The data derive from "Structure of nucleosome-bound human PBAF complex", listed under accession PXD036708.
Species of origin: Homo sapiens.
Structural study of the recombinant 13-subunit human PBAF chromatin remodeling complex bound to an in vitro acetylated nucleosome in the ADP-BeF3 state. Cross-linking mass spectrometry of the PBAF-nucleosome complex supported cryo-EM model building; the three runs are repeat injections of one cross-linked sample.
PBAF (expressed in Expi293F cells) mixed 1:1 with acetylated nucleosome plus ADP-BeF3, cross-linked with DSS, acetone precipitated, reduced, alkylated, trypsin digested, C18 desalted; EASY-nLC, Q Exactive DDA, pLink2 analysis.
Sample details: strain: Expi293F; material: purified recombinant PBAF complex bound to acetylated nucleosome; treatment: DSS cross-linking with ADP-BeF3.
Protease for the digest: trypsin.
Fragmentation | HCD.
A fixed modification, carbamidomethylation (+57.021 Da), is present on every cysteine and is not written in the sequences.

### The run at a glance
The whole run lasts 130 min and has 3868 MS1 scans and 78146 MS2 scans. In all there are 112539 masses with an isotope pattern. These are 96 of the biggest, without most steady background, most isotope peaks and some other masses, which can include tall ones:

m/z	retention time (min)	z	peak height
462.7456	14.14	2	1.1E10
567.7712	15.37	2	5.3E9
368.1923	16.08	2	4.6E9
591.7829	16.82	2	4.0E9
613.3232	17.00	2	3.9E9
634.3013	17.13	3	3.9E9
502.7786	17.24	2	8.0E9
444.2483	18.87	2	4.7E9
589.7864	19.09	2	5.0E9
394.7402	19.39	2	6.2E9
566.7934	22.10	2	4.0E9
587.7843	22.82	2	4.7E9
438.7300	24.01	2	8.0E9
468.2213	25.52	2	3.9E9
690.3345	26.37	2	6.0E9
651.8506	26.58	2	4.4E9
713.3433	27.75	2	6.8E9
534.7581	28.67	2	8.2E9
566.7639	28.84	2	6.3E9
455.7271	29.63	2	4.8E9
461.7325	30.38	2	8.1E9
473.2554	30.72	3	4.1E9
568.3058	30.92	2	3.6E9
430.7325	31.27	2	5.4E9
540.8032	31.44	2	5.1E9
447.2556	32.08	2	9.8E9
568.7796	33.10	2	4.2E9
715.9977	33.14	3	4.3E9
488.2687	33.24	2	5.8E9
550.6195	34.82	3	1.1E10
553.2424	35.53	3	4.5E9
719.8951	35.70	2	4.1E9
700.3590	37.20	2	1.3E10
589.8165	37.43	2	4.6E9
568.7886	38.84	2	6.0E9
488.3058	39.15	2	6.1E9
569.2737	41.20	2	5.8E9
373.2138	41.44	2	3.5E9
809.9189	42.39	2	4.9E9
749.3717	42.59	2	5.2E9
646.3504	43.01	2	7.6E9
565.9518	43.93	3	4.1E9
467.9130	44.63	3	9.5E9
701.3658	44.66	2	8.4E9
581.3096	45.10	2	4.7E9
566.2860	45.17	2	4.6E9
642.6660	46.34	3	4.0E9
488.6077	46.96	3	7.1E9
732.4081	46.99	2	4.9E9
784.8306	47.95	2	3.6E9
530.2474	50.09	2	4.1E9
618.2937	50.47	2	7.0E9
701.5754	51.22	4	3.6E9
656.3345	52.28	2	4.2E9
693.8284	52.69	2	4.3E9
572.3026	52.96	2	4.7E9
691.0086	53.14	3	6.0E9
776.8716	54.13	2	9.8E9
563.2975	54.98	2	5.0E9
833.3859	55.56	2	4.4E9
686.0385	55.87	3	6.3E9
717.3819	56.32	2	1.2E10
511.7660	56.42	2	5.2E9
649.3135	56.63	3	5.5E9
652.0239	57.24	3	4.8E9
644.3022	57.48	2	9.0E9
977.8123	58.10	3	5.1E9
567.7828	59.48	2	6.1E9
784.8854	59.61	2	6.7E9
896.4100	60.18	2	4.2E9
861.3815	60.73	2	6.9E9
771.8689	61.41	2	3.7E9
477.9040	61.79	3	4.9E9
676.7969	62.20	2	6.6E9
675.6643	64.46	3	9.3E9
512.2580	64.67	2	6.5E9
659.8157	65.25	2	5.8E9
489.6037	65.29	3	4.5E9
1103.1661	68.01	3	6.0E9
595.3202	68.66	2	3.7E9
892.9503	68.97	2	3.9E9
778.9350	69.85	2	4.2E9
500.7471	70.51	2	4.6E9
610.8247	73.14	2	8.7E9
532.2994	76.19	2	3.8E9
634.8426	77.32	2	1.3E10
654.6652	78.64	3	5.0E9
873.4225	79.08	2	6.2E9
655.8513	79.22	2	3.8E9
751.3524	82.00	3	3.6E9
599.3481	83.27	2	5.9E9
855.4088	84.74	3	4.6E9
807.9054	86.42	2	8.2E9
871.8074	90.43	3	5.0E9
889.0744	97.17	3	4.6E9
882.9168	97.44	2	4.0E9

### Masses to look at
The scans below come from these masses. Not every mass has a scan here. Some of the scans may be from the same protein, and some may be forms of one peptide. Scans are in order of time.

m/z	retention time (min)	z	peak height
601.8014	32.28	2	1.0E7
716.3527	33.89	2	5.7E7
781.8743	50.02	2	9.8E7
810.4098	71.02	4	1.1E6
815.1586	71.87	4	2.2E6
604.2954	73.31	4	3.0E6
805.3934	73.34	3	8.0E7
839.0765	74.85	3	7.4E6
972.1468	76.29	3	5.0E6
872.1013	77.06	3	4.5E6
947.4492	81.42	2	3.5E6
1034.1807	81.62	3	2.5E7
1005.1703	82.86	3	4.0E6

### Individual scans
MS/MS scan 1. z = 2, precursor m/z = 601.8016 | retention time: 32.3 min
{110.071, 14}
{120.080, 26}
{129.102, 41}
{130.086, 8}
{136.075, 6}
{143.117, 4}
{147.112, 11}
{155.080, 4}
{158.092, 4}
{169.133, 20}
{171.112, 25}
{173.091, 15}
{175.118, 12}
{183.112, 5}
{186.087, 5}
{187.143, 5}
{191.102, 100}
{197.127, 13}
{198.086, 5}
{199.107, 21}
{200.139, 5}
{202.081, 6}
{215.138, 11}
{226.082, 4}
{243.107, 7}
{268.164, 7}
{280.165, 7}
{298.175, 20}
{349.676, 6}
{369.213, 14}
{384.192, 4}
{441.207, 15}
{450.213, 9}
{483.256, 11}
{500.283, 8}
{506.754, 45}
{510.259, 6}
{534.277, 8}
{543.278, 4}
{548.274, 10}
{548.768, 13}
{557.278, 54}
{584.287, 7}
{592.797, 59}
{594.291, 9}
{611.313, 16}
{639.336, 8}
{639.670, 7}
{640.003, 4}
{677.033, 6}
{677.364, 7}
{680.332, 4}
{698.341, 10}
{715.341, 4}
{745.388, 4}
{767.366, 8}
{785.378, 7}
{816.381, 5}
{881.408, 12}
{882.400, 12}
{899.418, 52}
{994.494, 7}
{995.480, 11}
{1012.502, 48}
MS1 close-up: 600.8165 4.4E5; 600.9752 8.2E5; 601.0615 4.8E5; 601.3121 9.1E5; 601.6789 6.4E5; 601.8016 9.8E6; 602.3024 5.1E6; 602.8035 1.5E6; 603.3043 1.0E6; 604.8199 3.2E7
Identified fragments: 191.102 [y2] | 199.107 [b2] | 298.175 [b3] | 369.213 [b4] | 483.256 [b5] | 611.313 [b6] | 698.341 [b7] | 785.378 [b8] | 899.418 [b9] | 1012.502 [b10] | 173.091 [y2-18] | 816.381 [y8-18] | 280.165 [b3-18] | 594.291 [b6-17] | 680.332 [b7-18] | 767.366 [b8-18] | 881.408 [b9-18] | 882.400 [b9-17] | 994.494 [b10-18] | 995.480 [b10-17] | 171.112 [a2] | 592.797 [precursor-18^2] | 158.092 [AN-28 internal] | 169.133 [PV-28 internal] | 186.087 [AN internal] | 187.143 [LT-28 internal] | 197.127 [PV internal] | 202.081 [SN internal] | 215.138 [LT internal] | 243.107 [NQ internal] | 268.164 [PVA internal]
First choice: TPVANQSSNLTA, 98%
From: AT-rich interactive domain-containing protein 2 (ARID2, Q68CP9)

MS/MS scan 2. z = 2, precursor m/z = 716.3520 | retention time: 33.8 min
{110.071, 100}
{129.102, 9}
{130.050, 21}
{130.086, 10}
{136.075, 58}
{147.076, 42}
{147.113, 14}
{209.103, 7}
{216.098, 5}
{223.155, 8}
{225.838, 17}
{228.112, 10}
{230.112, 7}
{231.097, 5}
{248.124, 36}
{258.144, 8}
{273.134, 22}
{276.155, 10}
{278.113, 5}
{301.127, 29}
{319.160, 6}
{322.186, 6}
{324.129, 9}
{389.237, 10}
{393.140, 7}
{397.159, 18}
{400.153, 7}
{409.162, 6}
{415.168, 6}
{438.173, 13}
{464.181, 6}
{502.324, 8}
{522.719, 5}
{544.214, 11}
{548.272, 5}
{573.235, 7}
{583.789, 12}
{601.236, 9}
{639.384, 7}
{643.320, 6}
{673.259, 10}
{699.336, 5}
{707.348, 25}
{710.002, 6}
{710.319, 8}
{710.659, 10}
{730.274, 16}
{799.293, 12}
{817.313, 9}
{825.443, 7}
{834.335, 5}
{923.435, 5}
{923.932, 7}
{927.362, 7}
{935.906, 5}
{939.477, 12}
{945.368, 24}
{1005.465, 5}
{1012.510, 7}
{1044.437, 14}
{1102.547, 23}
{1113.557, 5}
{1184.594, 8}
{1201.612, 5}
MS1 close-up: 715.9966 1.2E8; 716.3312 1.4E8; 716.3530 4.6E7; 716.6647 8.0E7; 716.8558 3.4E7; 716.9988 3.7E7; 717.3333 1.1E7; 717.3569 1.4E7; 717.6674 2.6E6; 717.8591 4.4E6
Identified fragments: 147.076 [y1] | 248.124 [y2] | 319.160 [y3] | 1012.510 [b10] | 1113.557 [b11] | 1184.594 [b12] | 130.050 [y1-17] | 230.112 [y2-18] | 231.097 [y2-17] | 707.348 [precursor-18^2]
First choice: TPVANQSSNLTATQ, 75%
From: AT-rich interactive domain-containing protein 2 (ARID2, Q68CP9), if the peptide is right

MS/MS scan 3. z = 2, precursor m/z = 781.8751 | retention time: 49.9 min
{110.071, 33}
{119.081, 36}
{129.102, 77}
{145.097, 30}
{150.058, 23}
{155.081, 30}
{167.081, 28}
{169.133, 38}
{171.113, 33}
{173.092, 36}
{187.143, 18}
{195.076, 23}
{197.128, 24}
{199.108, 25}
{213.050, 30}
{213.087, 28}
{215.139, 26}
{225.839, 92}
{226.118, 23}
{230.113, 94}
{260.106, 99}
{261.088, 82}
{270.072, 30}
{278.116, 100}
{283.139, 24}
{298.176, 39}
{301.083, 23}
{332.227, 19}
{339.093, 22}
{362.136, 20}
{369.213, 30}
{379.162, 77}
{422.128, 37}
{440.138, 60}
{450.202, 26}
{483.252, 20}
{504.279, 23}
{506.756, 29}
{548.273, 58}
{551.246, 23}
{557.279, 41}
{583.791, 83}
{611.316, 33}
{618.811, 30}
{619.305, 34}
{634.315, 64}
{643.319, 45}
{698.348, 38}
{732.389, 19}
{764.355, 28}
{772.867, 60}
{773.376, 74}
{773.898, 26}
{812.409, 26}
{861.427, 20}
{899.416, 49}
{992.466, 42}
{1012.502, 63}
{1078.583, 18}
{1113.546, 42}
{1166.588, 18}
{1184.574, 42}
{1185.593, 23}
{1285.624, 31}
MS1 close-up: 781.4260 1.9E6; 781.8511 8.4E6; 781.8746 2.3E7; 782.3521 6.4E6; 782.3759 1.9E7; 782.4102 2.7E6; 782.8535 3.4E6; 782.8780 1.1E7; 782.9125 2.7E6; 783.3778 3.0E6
Compared with scan 1, the neutral mass is about 360.15 Da heavier. Shared peaks include scan 1's b2, b3, b4, b5, b6, b7, b9 and b10. Shifted by that mass: scan 1's y2 to 551.246 (y5 here).
Identified fragments: 150.058 [y1] | 278.116 [y2] | 379.162 [y3] | 450.202 [y4] | 551.246 [y5] | 199.108 [b2] | 298.176 [b3] | 369.213 [b4] | 483.252 [b5] | 611.316 [b6] | 698.348 [b7] | 899.416 [b9] | 1012.502 [b10] | 1113.546 [b11] | 1184.574 [b12] | 1285.624 [b13] | 260.106 [y2-18] | 261.088 [y2-17] | 362.136 [y3-17] | 1166.588 [b12-18] | 171.113 [a2] | 772.867 [precursor-18^2] | 773.376 [precursor-17^2]
First choice: TPVANQSSNLTATQM, 99%
From: AT-rich interactive domain-containing protein 2 (ARID2, Q68CP9)

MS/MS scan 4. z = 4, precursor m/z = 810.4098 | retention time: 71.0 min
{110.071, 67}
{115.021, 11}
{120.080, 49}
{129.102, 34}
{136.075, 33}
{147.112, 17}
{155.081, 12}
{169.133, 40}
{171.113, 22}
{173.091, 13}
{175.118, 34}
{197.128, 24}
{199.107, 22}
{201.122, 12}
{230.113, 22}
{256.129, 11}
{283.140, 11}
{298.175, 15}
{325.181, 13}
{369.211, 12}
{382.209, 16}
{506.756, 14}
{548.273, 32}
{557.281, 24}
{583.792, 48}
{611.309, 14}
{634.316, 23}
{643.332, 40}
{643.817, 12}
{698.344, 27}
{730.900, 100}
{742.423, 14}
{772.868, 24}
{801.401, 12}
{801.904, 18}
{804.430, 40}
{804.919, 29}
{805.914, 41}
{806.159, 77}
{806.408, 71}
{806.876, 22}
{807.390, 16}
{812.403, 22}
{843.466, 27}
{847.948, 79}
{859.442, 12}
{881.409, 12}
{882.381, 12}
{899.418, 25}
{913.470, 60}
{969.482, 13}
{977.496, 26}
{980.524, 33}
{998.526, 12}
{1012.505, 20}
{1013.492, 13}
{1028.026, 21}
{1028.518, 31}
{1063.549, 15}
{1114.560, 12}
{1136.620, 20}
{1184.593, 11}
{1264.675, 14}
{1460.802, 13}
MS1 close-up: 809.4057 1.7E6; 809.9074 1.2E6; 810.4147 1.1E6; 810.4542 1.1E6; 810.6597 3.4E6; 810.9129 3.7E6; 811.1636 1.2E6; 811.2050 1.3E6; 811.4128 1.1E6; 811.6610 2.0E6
Identified fragments: 175.118 [y1] | 742.423 [y7] | 843.466 [y8] | 980.524 [y9] | 1136.620 [y11] | 1264.675 [y12] | 1460.802 [y14] | 730.900 [y14^2] | 804.430 [y15^2] | 847.948 [y16^2] | 913.470 [y17^2] | 977.496 [y18^2] | 1028.026 [y19^2] | 1063.549 [y20^2] | 199.107 [b2] | 298.175 [b3] | 369.211 [b4] | 611.309 [b6] | 698.344 [b7] | 899.418 [b9] | 1012.505 [b10] | 1184.593 [b12] | 881.409 [b9-18] | 882.381 [b9-17] | 171.113 [a2] | 805.914 [precursor-18^4] | 806.159 [precursor-17^4] | 155.081 [TA-18 internal] | 169.133 [PV-28 internal] | 173.091 [TA internal] | 197.128 [PV internal] | 201.122 [TV internal] | 230.113 [TQ internal] | 283.140 [AQT(-h2o) internal] | 382.209 [PVAN internal] | 110.071 [imm. H] | 120.080 [imm. F] | 806.408 [precursor-17^4 iso1]
First choice: TPVANQSSNLTATQMSFPVQGVHTVAQT(-h2o)VSR, 45%; else TPVANQSSNLTATQMSFPVQGVHTVAQTVS(-h2o)R, 35%
From: AT-rich interactive domain-containing protein 2 (ARID2, Q68CP9), if the peptide is right

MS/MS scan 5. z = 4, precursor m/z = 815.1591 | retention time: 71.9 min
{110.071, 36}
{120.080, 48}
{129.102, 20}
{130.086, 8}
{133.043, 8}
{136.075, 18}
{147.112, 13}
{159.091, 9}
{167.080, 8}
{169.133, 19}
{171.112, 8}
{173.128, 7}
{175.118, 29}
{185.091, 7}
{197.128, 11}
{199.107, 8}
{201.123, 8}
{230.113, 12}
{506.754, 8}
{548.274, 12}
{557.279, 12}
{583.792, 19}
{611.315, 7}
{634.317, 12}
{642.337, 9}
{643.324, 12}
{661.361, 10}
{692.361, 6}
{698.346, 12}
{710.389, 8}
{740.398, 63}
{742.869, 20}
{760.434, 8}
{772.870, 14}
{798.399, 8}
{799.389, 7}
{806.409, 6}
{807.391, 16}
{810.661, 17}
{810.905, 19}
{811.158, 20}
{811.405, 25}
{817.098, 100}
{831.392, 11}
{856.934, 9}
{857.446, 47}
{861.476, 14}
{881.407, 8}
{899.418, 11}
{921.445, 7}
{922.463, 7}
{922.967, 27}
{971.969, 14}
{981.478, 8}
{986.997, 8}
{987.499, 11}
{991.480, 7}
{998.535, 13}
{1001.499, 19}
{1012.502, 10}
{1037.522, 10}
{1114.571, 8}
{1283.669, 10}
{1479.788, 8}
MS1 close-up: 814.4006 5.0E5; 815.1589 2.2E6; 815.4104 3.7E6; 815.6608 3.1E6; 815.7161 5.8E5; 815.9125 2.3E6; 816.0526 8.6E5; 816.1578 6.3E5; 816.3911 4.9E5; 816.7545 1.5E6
Against scan 3, this peptide measures about 1694.87 Da heavier. Recurring here: that scan's b2, b6, b7, b9 and b10.
Identified fragments: 175.118 [y1] | 661.361 [y6] | 760.434 [y7] | 861.476 [y8] | 998.535 [y9] | 1283.669 [y12] | 642.337 [y12^2] | 1479.788 [y14] | 740.398 [y14^2] | 857.446 [y16^2] | 922.967 [y17^2] | 986.997 [y18^2] | 1037.522 [y19^2] | 199.107 [b2] | 611.315 [b6] | 698.346 [b7] | 899.418 [b9] | 1012.502 [b10] | 881.407 [b9-18] | 171.112 [a2] | 810.661 [precursor-18^4] | 810.905 [precursor-17^4] | 169.133 [PV-28 internal] | 173.128 [TV-28 internal] | 197.128 [PV internal] | 201.123 [TV internal] | 230.113 [TQ internal] | 110.071 [imm. H] | 120.080 [imm. F] | 811.158 [precursor-17^4 iso1] | 811.405 [precursor-17^4 iso2] | 987.499 [y18^2 iso1]
First choice: TPVANQSSNLTATQMSFPVQ(deam)GVHTVAQTVSR, 95%
From: AT-rich interactive domain-containing protein 2 (ARID2, Q68CP9)

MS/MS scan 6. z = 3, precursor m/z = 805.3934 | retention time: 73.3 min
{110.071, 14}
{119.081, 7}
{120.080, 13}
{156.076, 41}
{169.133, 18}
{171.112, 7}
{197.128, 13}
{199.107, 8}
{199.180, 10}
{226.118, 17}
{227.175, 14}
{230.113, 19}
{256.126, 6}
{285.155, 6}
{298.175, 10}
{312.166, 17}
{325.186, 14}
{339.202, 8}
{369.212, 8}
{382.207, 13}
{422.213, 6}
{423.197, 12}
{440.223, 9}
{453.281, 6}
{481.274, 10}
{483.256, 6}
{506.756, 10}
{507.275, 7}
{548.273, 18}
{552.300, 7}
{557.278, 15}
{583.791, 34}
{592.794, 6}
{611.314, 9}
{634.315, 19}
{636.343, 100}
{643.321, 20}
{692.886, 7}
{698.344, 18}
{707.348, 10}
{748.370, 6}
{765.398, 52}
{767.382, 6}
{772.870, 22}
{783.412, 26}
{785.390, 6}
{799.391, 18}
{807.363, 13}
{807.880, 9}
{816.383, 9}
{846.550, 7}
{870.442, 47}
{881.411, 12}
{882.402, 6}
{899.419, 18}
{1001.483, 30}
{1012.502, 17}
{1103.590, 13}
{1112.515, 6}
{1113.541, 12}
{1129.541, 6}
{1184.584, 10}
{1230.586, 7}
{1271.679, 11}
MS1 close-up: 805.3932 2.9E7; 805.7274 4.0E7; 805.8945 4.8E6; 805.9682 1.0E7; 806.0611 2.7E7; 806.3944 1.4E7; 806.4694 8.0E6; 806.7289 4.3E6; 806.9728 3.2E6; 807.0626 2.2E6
Against scan 3, this peptide measures about 851.42 Da heavier. Recurring here: scan 3's b4, b5, b6, b7, b9, b10, b11 and b12. Shifted by that mass: scan 3's y1 to 1001.483 (y9 here), y2 to 1129.541 (y10 here), y3 to 1230.586 (y11 here).
Identified fragments: 156.076 [y1] | 312.166 [y3] | 440.223 [y4] | 636.343 [y6] | 783.412 [y7] | 870.442 [y8] | 1001.483 [y9] | 1129.541 [y10] | 1230.586 [y11] | 199.107 [b2] | 298.175 [b3] | 369.212 [b4] | 483.256 [b5] | 611.314 [b6] | 698.344 [b7] | 899.419 [b9] | 1012.502 [b10] | 1113.541 [b11] | 1184.584 [b12] | 422.213 [y4-18] | 423.197 [y4-17] | 1112.515 [y10-17] | 881.411 [b9-18] | 171.112 [a2] | 799.391 [precursor-18^3] | 169.133 [PV-28 internal] | 197.128 [PV internal] | 230.113 [TQ internal] | 285.155 [VAN internal] | 325.186 [PVQ internal] | 382.207 [PVAN internal] | 481.274 [PVQGV internal] | 110.071 [imm. H] | 120.080 [imm. F]
First choice: TPVANQSSNLTATQMSFPVQGVH, 98%
From: AT-rich interactive domain-containing protein 2 (ARID2, Q68CP9)

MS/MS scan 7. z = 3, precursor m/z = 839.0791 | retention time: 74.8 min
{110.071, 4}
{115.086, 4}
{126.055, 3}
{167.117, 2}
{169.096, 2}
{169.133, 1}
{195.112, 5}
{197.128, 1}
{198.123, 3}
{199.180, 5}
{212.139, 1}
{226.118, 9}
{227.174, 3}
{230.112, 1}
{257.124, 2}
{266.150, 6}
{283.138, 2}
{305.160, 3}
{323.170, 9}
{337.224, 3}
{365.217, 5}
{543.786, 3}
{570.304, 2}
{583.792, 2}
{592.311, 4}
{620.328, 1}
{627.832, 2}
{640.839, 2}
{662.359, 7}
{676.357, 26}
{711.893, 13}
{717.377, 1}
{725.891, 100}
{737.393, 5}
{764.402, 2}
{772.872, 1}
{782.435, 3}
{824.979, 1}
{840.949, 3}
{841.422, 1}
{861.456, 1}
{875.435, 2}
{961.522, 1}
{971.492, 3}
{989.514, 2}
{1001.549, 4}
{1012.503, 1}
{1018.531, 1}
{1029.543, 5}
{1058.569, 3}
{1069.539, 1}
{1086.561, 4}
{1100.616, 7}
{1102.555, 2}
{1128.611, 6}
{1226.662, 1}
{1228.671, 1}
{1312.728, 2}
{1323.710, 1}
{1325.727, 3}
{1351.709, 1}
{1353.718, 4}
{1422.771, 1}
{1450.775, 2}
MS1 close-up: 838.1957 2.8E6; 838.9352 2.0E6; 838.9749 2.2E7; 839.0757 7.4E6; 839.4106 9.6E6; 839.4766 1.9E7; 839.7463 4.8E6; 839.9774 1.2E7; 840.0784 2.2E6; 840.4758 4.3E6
Against scan 6, the neutral mass is about 101.06 Da heavier. Shared peaks include that scan's b10. Shifted by that mass: scan 6's y6 to 737.393 (y7 here), y8 to 971.492 (y9 here).
Identified fragments: 257.124 [y2] | 737.393 [y7] | 971.492 [y9] | 1012.503 [b10] | 110.071 [imm. H]
First choice: TPVANQSSNLTATQMSFPVQGVHT, 60%
From: AT-rich interactive domain-containing protein 2 (ARID2, Q68CP9), if the peptide is right

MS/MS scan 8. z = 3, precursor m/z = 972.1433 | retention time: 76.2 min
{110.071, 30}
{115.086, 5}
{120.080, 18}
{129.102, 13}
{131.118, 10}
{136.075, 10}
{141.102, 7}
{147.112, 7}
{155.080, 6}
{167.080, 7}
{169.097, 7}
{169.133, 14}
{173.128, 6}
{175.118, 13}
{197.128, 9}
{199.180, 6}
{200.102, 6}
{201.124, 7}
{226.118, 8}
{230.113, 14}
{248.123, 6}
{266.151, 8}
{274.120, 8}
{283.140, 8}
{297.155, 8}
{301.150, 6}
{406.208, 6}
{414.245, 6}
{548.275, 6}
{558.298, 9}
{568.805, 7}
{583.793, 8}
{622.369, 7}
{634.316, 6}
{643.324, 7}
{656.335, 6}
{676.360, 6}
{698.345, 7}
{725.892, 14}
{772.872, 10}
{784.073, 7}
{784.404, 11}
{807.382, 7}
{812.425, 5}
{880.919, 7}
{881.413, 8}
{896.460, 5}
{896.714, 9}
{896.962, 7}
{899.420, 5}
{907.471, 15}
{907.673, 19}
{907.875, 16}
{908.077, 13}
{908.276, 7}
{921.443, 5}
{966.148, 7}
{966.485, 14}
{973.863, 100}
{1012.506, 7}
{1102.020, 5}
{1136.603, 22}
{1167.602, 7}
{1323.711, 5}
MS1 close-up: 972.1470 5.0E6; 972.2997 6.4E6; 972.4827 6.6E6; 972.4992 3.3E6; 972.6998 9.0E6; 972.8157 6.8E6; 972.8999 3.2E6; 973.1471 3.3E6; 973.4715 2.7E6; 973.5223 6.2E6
Relative to scan 6, this peptide measures about 500.25 Da heavier. Shared peaks include scan 6's b7, b9 and b10. Moved by the same mass: scan 6's y1 to 656.335 (y6 here), y3 to 812.425 (y8 here), y6 to 1136.603 (y11 here).
Identified fragments: 248.123 [y2] | 656.335 [y6] | 812.425 [y8] | 1136.603 [y11] | 568.805 [y11^2] | 698.345 [b7] | 899.420 [b9] | 1012.506 [b10] | 230.113 [y2-18] | 301.150 [y3-18] | 881.413 [b9-18] | 966.148 [precursor-18^3] | 110.071 [imm. H] | 120.080 [imm. F] | 966.485 [precursor-18^3 iso1]
First choice: TPVANQSSNLTATQMSFPVQGVHTVAQT, 90%
From: AT-rich interactive domain-containing protein 2 (ARID2, Q68CP9)

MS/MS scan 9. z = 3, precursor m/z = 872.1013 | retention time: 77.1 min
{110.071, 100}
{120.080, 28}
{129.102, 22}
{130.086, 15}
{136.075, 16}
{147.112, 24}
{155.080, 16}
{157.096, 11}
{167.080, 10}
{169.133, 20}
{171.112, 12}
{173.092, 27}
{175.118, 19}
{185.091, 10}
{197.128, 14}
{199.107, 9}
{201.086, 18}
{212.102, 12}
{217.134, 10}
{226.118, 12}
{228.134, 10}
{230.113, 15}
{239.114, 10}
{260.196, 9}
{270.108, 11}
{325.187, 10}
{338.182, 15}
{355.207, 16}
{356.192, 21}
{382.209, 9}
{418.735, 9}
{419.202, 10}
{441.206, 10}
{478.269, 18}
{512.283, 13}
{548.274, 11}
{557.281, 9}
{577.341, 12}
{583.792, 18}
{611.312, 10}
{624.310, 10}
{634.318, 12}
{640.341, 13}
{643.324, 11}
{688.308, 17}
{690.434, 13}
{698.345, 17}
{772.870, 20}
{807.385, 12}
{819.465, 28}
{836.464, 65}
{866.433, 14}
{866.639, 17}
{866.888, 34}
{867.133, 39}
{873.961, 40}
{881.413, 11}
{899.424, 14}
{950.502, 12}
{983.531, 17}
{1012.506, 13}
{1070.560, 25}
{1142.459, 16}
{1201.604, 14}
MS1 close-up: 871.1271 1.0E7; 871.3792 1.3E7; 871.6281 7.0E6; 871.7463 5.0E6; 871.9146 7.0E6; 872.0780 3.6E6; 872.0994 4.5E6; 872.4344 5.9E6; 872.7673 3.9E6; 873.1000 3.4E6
Compared with scan 6, the neutral mass is about 200.12 Da heavier. Shared peaks include scan 6's b2, b6, b7, b9 and b10. Moved by the same mass: scan 6's y1 to 356.192 (y3 here), y3 to 512.283 (y5 here), y4 to 640.341 (y6 here), y6 to 836.464 (y8 here), y7 to 983.531 (y9 here).
Identified fragments: 356.192 [y3] | 228.134 [y4^2] | 512.283 [y5] | 640.341 [y6] | 836.464 [y8] | 418.735 [y8^2] | 983.531 [y9] | 1070.560 [y10] | 1201.604 [y11] | 199.107 [b2] | 611.312 [b6] | 698.345 [b7] | 899.424 [b9] | 1012.506 [b10] | 338.182 [y3-18] | 881.413 [b9-18] | 171.112 [a2] | 866.433 [precursor-17^3] | 325.187 [PVQ internal] | 382.209 [PVAN internal] | 110.071 [imm. H] | 120.080 [imm. F]
First choice: TPVANQSSNLTATQMSFPVQGVHTV, 99%
From: AT-rich interactive domain-containing protein 2 (ARID2, Q68CP9)

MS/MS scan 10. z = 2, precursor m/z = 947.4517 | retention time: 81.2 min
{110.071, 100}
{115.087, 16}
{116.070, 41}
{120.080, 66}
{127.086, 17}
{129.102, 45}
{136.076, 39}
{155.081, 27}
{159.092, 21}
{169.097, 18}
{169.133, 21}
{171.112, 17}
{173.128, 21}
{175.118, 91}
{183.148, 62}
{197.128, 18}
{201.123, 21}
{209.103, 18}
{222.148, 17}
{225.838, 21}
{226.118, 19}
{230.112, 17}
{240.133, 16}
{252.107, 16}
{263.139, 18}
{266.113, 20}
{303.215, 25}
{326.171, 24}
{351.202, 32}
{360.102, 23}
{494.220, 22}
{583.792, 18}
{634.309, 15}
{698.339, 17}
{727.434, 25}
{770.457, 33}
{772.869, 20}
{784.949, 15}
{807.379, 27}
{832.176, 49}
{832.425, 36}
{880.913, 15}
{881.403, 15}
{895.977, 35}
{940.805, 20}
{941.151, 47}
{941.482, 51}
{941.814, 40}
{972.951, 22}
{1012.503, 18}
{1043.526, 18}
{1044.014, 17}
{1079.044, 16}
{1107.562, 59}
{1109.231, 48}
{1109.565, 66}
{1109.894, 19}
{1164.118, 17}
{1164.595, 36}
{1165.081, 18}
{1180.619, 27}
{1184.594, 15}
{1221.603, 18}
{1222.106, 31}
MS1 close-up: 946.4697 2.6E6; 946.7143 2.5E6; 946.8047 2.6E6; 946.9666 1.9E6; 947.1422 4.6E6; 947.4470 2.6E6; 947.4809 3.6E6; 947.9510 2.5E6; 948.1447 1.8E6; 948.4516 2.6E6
Against scan 3, this peptide measures about 331.15 Da heavier. Recurring here: scan 3's b7, b10 and b12.
Identified fragments: 116.070 [y1] | 263.139 [y2] | 698.339 [b7] | 1012.503 [b10] | 1184.594 [b12] | 351.202 [b4-18] | 881.403 [b9-18] | 171.112 [a2] | 120.080 [imm. F]
First choice: TPVANQSSNLTATQMSFP, 85%
From: AT-rich interactive domain-containing protein 2 (ARID2, Q68CP9)

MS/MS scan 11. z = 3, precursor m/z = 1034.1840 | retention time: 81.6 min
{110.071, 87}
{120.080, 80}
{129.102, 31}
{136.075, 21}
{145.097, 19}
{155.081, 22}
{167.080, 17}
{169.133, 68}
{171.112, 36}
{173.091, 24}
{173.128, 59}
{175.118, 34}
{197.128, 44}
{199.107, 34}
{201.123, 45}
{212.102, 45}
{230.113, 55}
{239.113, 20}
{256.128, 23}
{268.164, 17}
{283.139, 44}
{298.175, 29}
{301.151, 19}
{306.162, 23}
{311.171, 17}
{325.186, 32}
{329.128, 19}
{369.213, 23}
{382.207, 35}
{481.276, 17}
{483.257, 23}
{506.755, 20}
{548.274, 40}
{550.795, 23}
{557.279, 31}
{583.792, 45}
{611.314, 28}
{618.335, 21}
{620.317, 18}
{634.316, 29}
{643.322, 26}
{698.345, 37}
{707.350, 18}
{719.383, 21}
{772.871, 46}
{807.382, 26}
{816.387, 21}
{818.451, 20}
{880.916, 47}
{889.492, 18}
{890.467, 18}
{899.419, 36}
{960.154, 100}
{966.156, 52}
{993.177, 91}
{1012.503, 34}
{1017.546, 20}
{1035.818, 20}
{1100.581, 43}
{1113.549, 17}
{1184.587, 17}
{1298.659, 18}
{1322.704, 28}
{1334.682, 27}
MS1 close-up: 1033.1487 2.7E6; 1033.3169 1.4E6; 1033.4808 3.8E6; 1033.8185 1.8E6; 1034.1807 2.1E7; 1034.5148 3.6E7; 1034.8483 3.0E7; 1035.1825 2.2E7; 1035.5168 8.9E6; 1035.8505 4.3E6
Compared with scan 8, this peptide measures about 186.12 Da heavier. Shared peaks include that scan's b7, b9 and b10. Moved by the same mass: scan 8's y11 to 1322.704 (y13 here).
Identified fragments: 306.162 [y3] | 1322.704 [y13] | 199.107 [b2] | 298.175 [b3] | 369.213 [b4] | 483.257 [b5] | 611.314 [b6] | 698.345 [b7] | 899.419 [b9] | 1012.503 [b10] | 1113.549 [b11] | 1184.587 [b12] | 171.112 [a2] | 268.164 [PVA internal] | 283.139 [ATQ-18 internal] | 301.151 [ATQ internal] | 325.186 [PVQ internal] | 382.207 [PVAN internal] | 481.276 [PVQGV internal] | 618.335 [PVQGVH internal] | 110.071 [imm. H] | 120.080 [imm. F]
First choice: TPVANQSSNLTATQMSFPVQGVHTVAQTVS, 90%
From: AT-rich interactive domain-containing protein 2 (ARID2, Q68CP9)

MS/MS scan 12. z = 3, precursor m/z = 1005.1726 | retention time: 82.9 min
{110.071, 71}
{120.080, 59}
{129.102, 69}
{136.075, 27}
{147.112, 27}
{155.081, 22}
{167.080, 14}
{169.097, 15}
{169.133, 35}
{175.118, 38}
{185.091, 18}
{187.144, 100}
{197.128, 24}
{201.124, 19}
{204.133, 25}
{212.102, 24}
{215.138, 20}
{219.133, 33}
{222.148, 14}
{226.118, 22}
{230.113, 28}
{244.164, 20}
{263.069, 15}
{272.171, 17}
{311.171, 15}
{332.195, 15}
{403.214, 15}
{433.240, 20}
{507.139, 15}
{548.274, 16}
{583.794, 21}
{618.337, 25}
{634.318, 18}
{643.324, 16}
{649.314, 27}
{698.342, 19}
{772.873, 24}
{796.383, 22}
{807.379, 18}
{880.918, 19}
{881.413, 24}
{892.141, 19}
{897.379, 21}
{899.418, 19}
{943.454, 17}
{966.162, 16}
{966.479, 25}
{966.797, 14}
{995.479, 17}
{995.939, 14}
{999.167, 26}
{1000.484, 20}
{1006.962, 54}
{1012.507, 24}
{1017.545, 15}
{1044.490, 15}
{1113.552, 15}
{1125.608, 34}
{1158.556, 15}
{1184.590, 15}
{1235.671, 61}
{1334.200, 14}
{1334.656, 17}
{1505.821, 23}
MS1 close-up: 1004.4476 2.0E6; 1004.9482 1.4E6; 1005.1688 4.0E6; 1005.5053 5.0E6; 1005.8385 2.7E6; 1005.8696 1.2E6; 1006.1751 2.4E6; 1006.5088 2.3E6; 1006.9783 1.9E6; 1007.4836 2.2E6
Against scan 11, the neutral mass is about 87.03 Da lighter. The peaks in common include scan 11's b7, b9, b10, b11 and b12. Shifted by that mass: scan 11's y3 to 219.133 (y2 here), y13 to 1235.671 (y12 here).
Identified fragments: 219.133 [y2] | 618.337 [y6] | 1235.671 [y12] | 698.342 [b7] | 899.418 [b9] | 1012.507 [b10] | 1113.552 [b11] | 1184.590 [b12] | 201.124 [y2-18] | 881.413 [b9-18] | 995.479 [b10-17] | 999.167 [precursor-18^3] | 110.071 [imm. H] | 120.080 [imm. F]
First choice: TPVANQSSNLTATQMSFPVQGVHTVAQTV, 90%
From: AT-rich interactive domain-containing protein 2 (ARID2, Q68CP9)

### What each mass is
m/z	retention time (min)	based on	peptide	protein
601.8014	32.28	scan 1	TPVANQSSNLTA	ARID2
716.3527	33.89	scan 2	TPVANQSSNLTATQ (uncertain)	ARID2, if the peptide is right
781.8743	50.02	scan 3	TPVANQSSNLTATQM	ARID2
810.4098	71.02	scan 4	TPVANQSSNLTATQMSFPVQGVHTVAQT(-h2o)VSR (only a guess)	ARID2, if the peptide is right
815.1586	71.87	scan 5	TPVANQSSNLTATQMSFPVQ(deam)GVHTVAQTVSR	ARID2
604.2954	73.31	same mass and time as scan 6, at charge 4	TPVANQSSNLTATQMSFPVQGVH	ARID2
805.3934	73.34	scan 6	TPVANQSSNLTATQMSFPVQGVH	ARID2
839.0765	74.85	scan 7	TPVANQSSNLTATQMSFPVQGVHT (uncertain)	ARID2, if the peptide is right
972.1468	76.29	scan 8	TPVANQSSNLTATQMSFPVQGVHTVAQT	ARID2
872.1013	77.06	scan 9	TPVANQSSNLTATQMSFPVQGVHTV	ARID2
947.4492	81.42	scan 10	TPVANQSSNLTATQMSFP	ARID2
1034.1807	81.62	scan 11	TPVANQSSNLTATQMSFPVQGVHTVAQTVS	ARID2
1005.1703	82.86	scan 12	TPVANQSSNLTATQMSFPVQGVHTVAQTV	ARID2

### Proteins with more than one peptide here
- Scans 1, 3, 5, 6, 8, 9, 10, 11 and 12: 9 peptides of AT-rich interactive domain-containing protein 2 (ARID2, Q68CP9). These scans cover residues 653-683 of its 1835 residues. Scans 2, 4 and 7 may belong here too.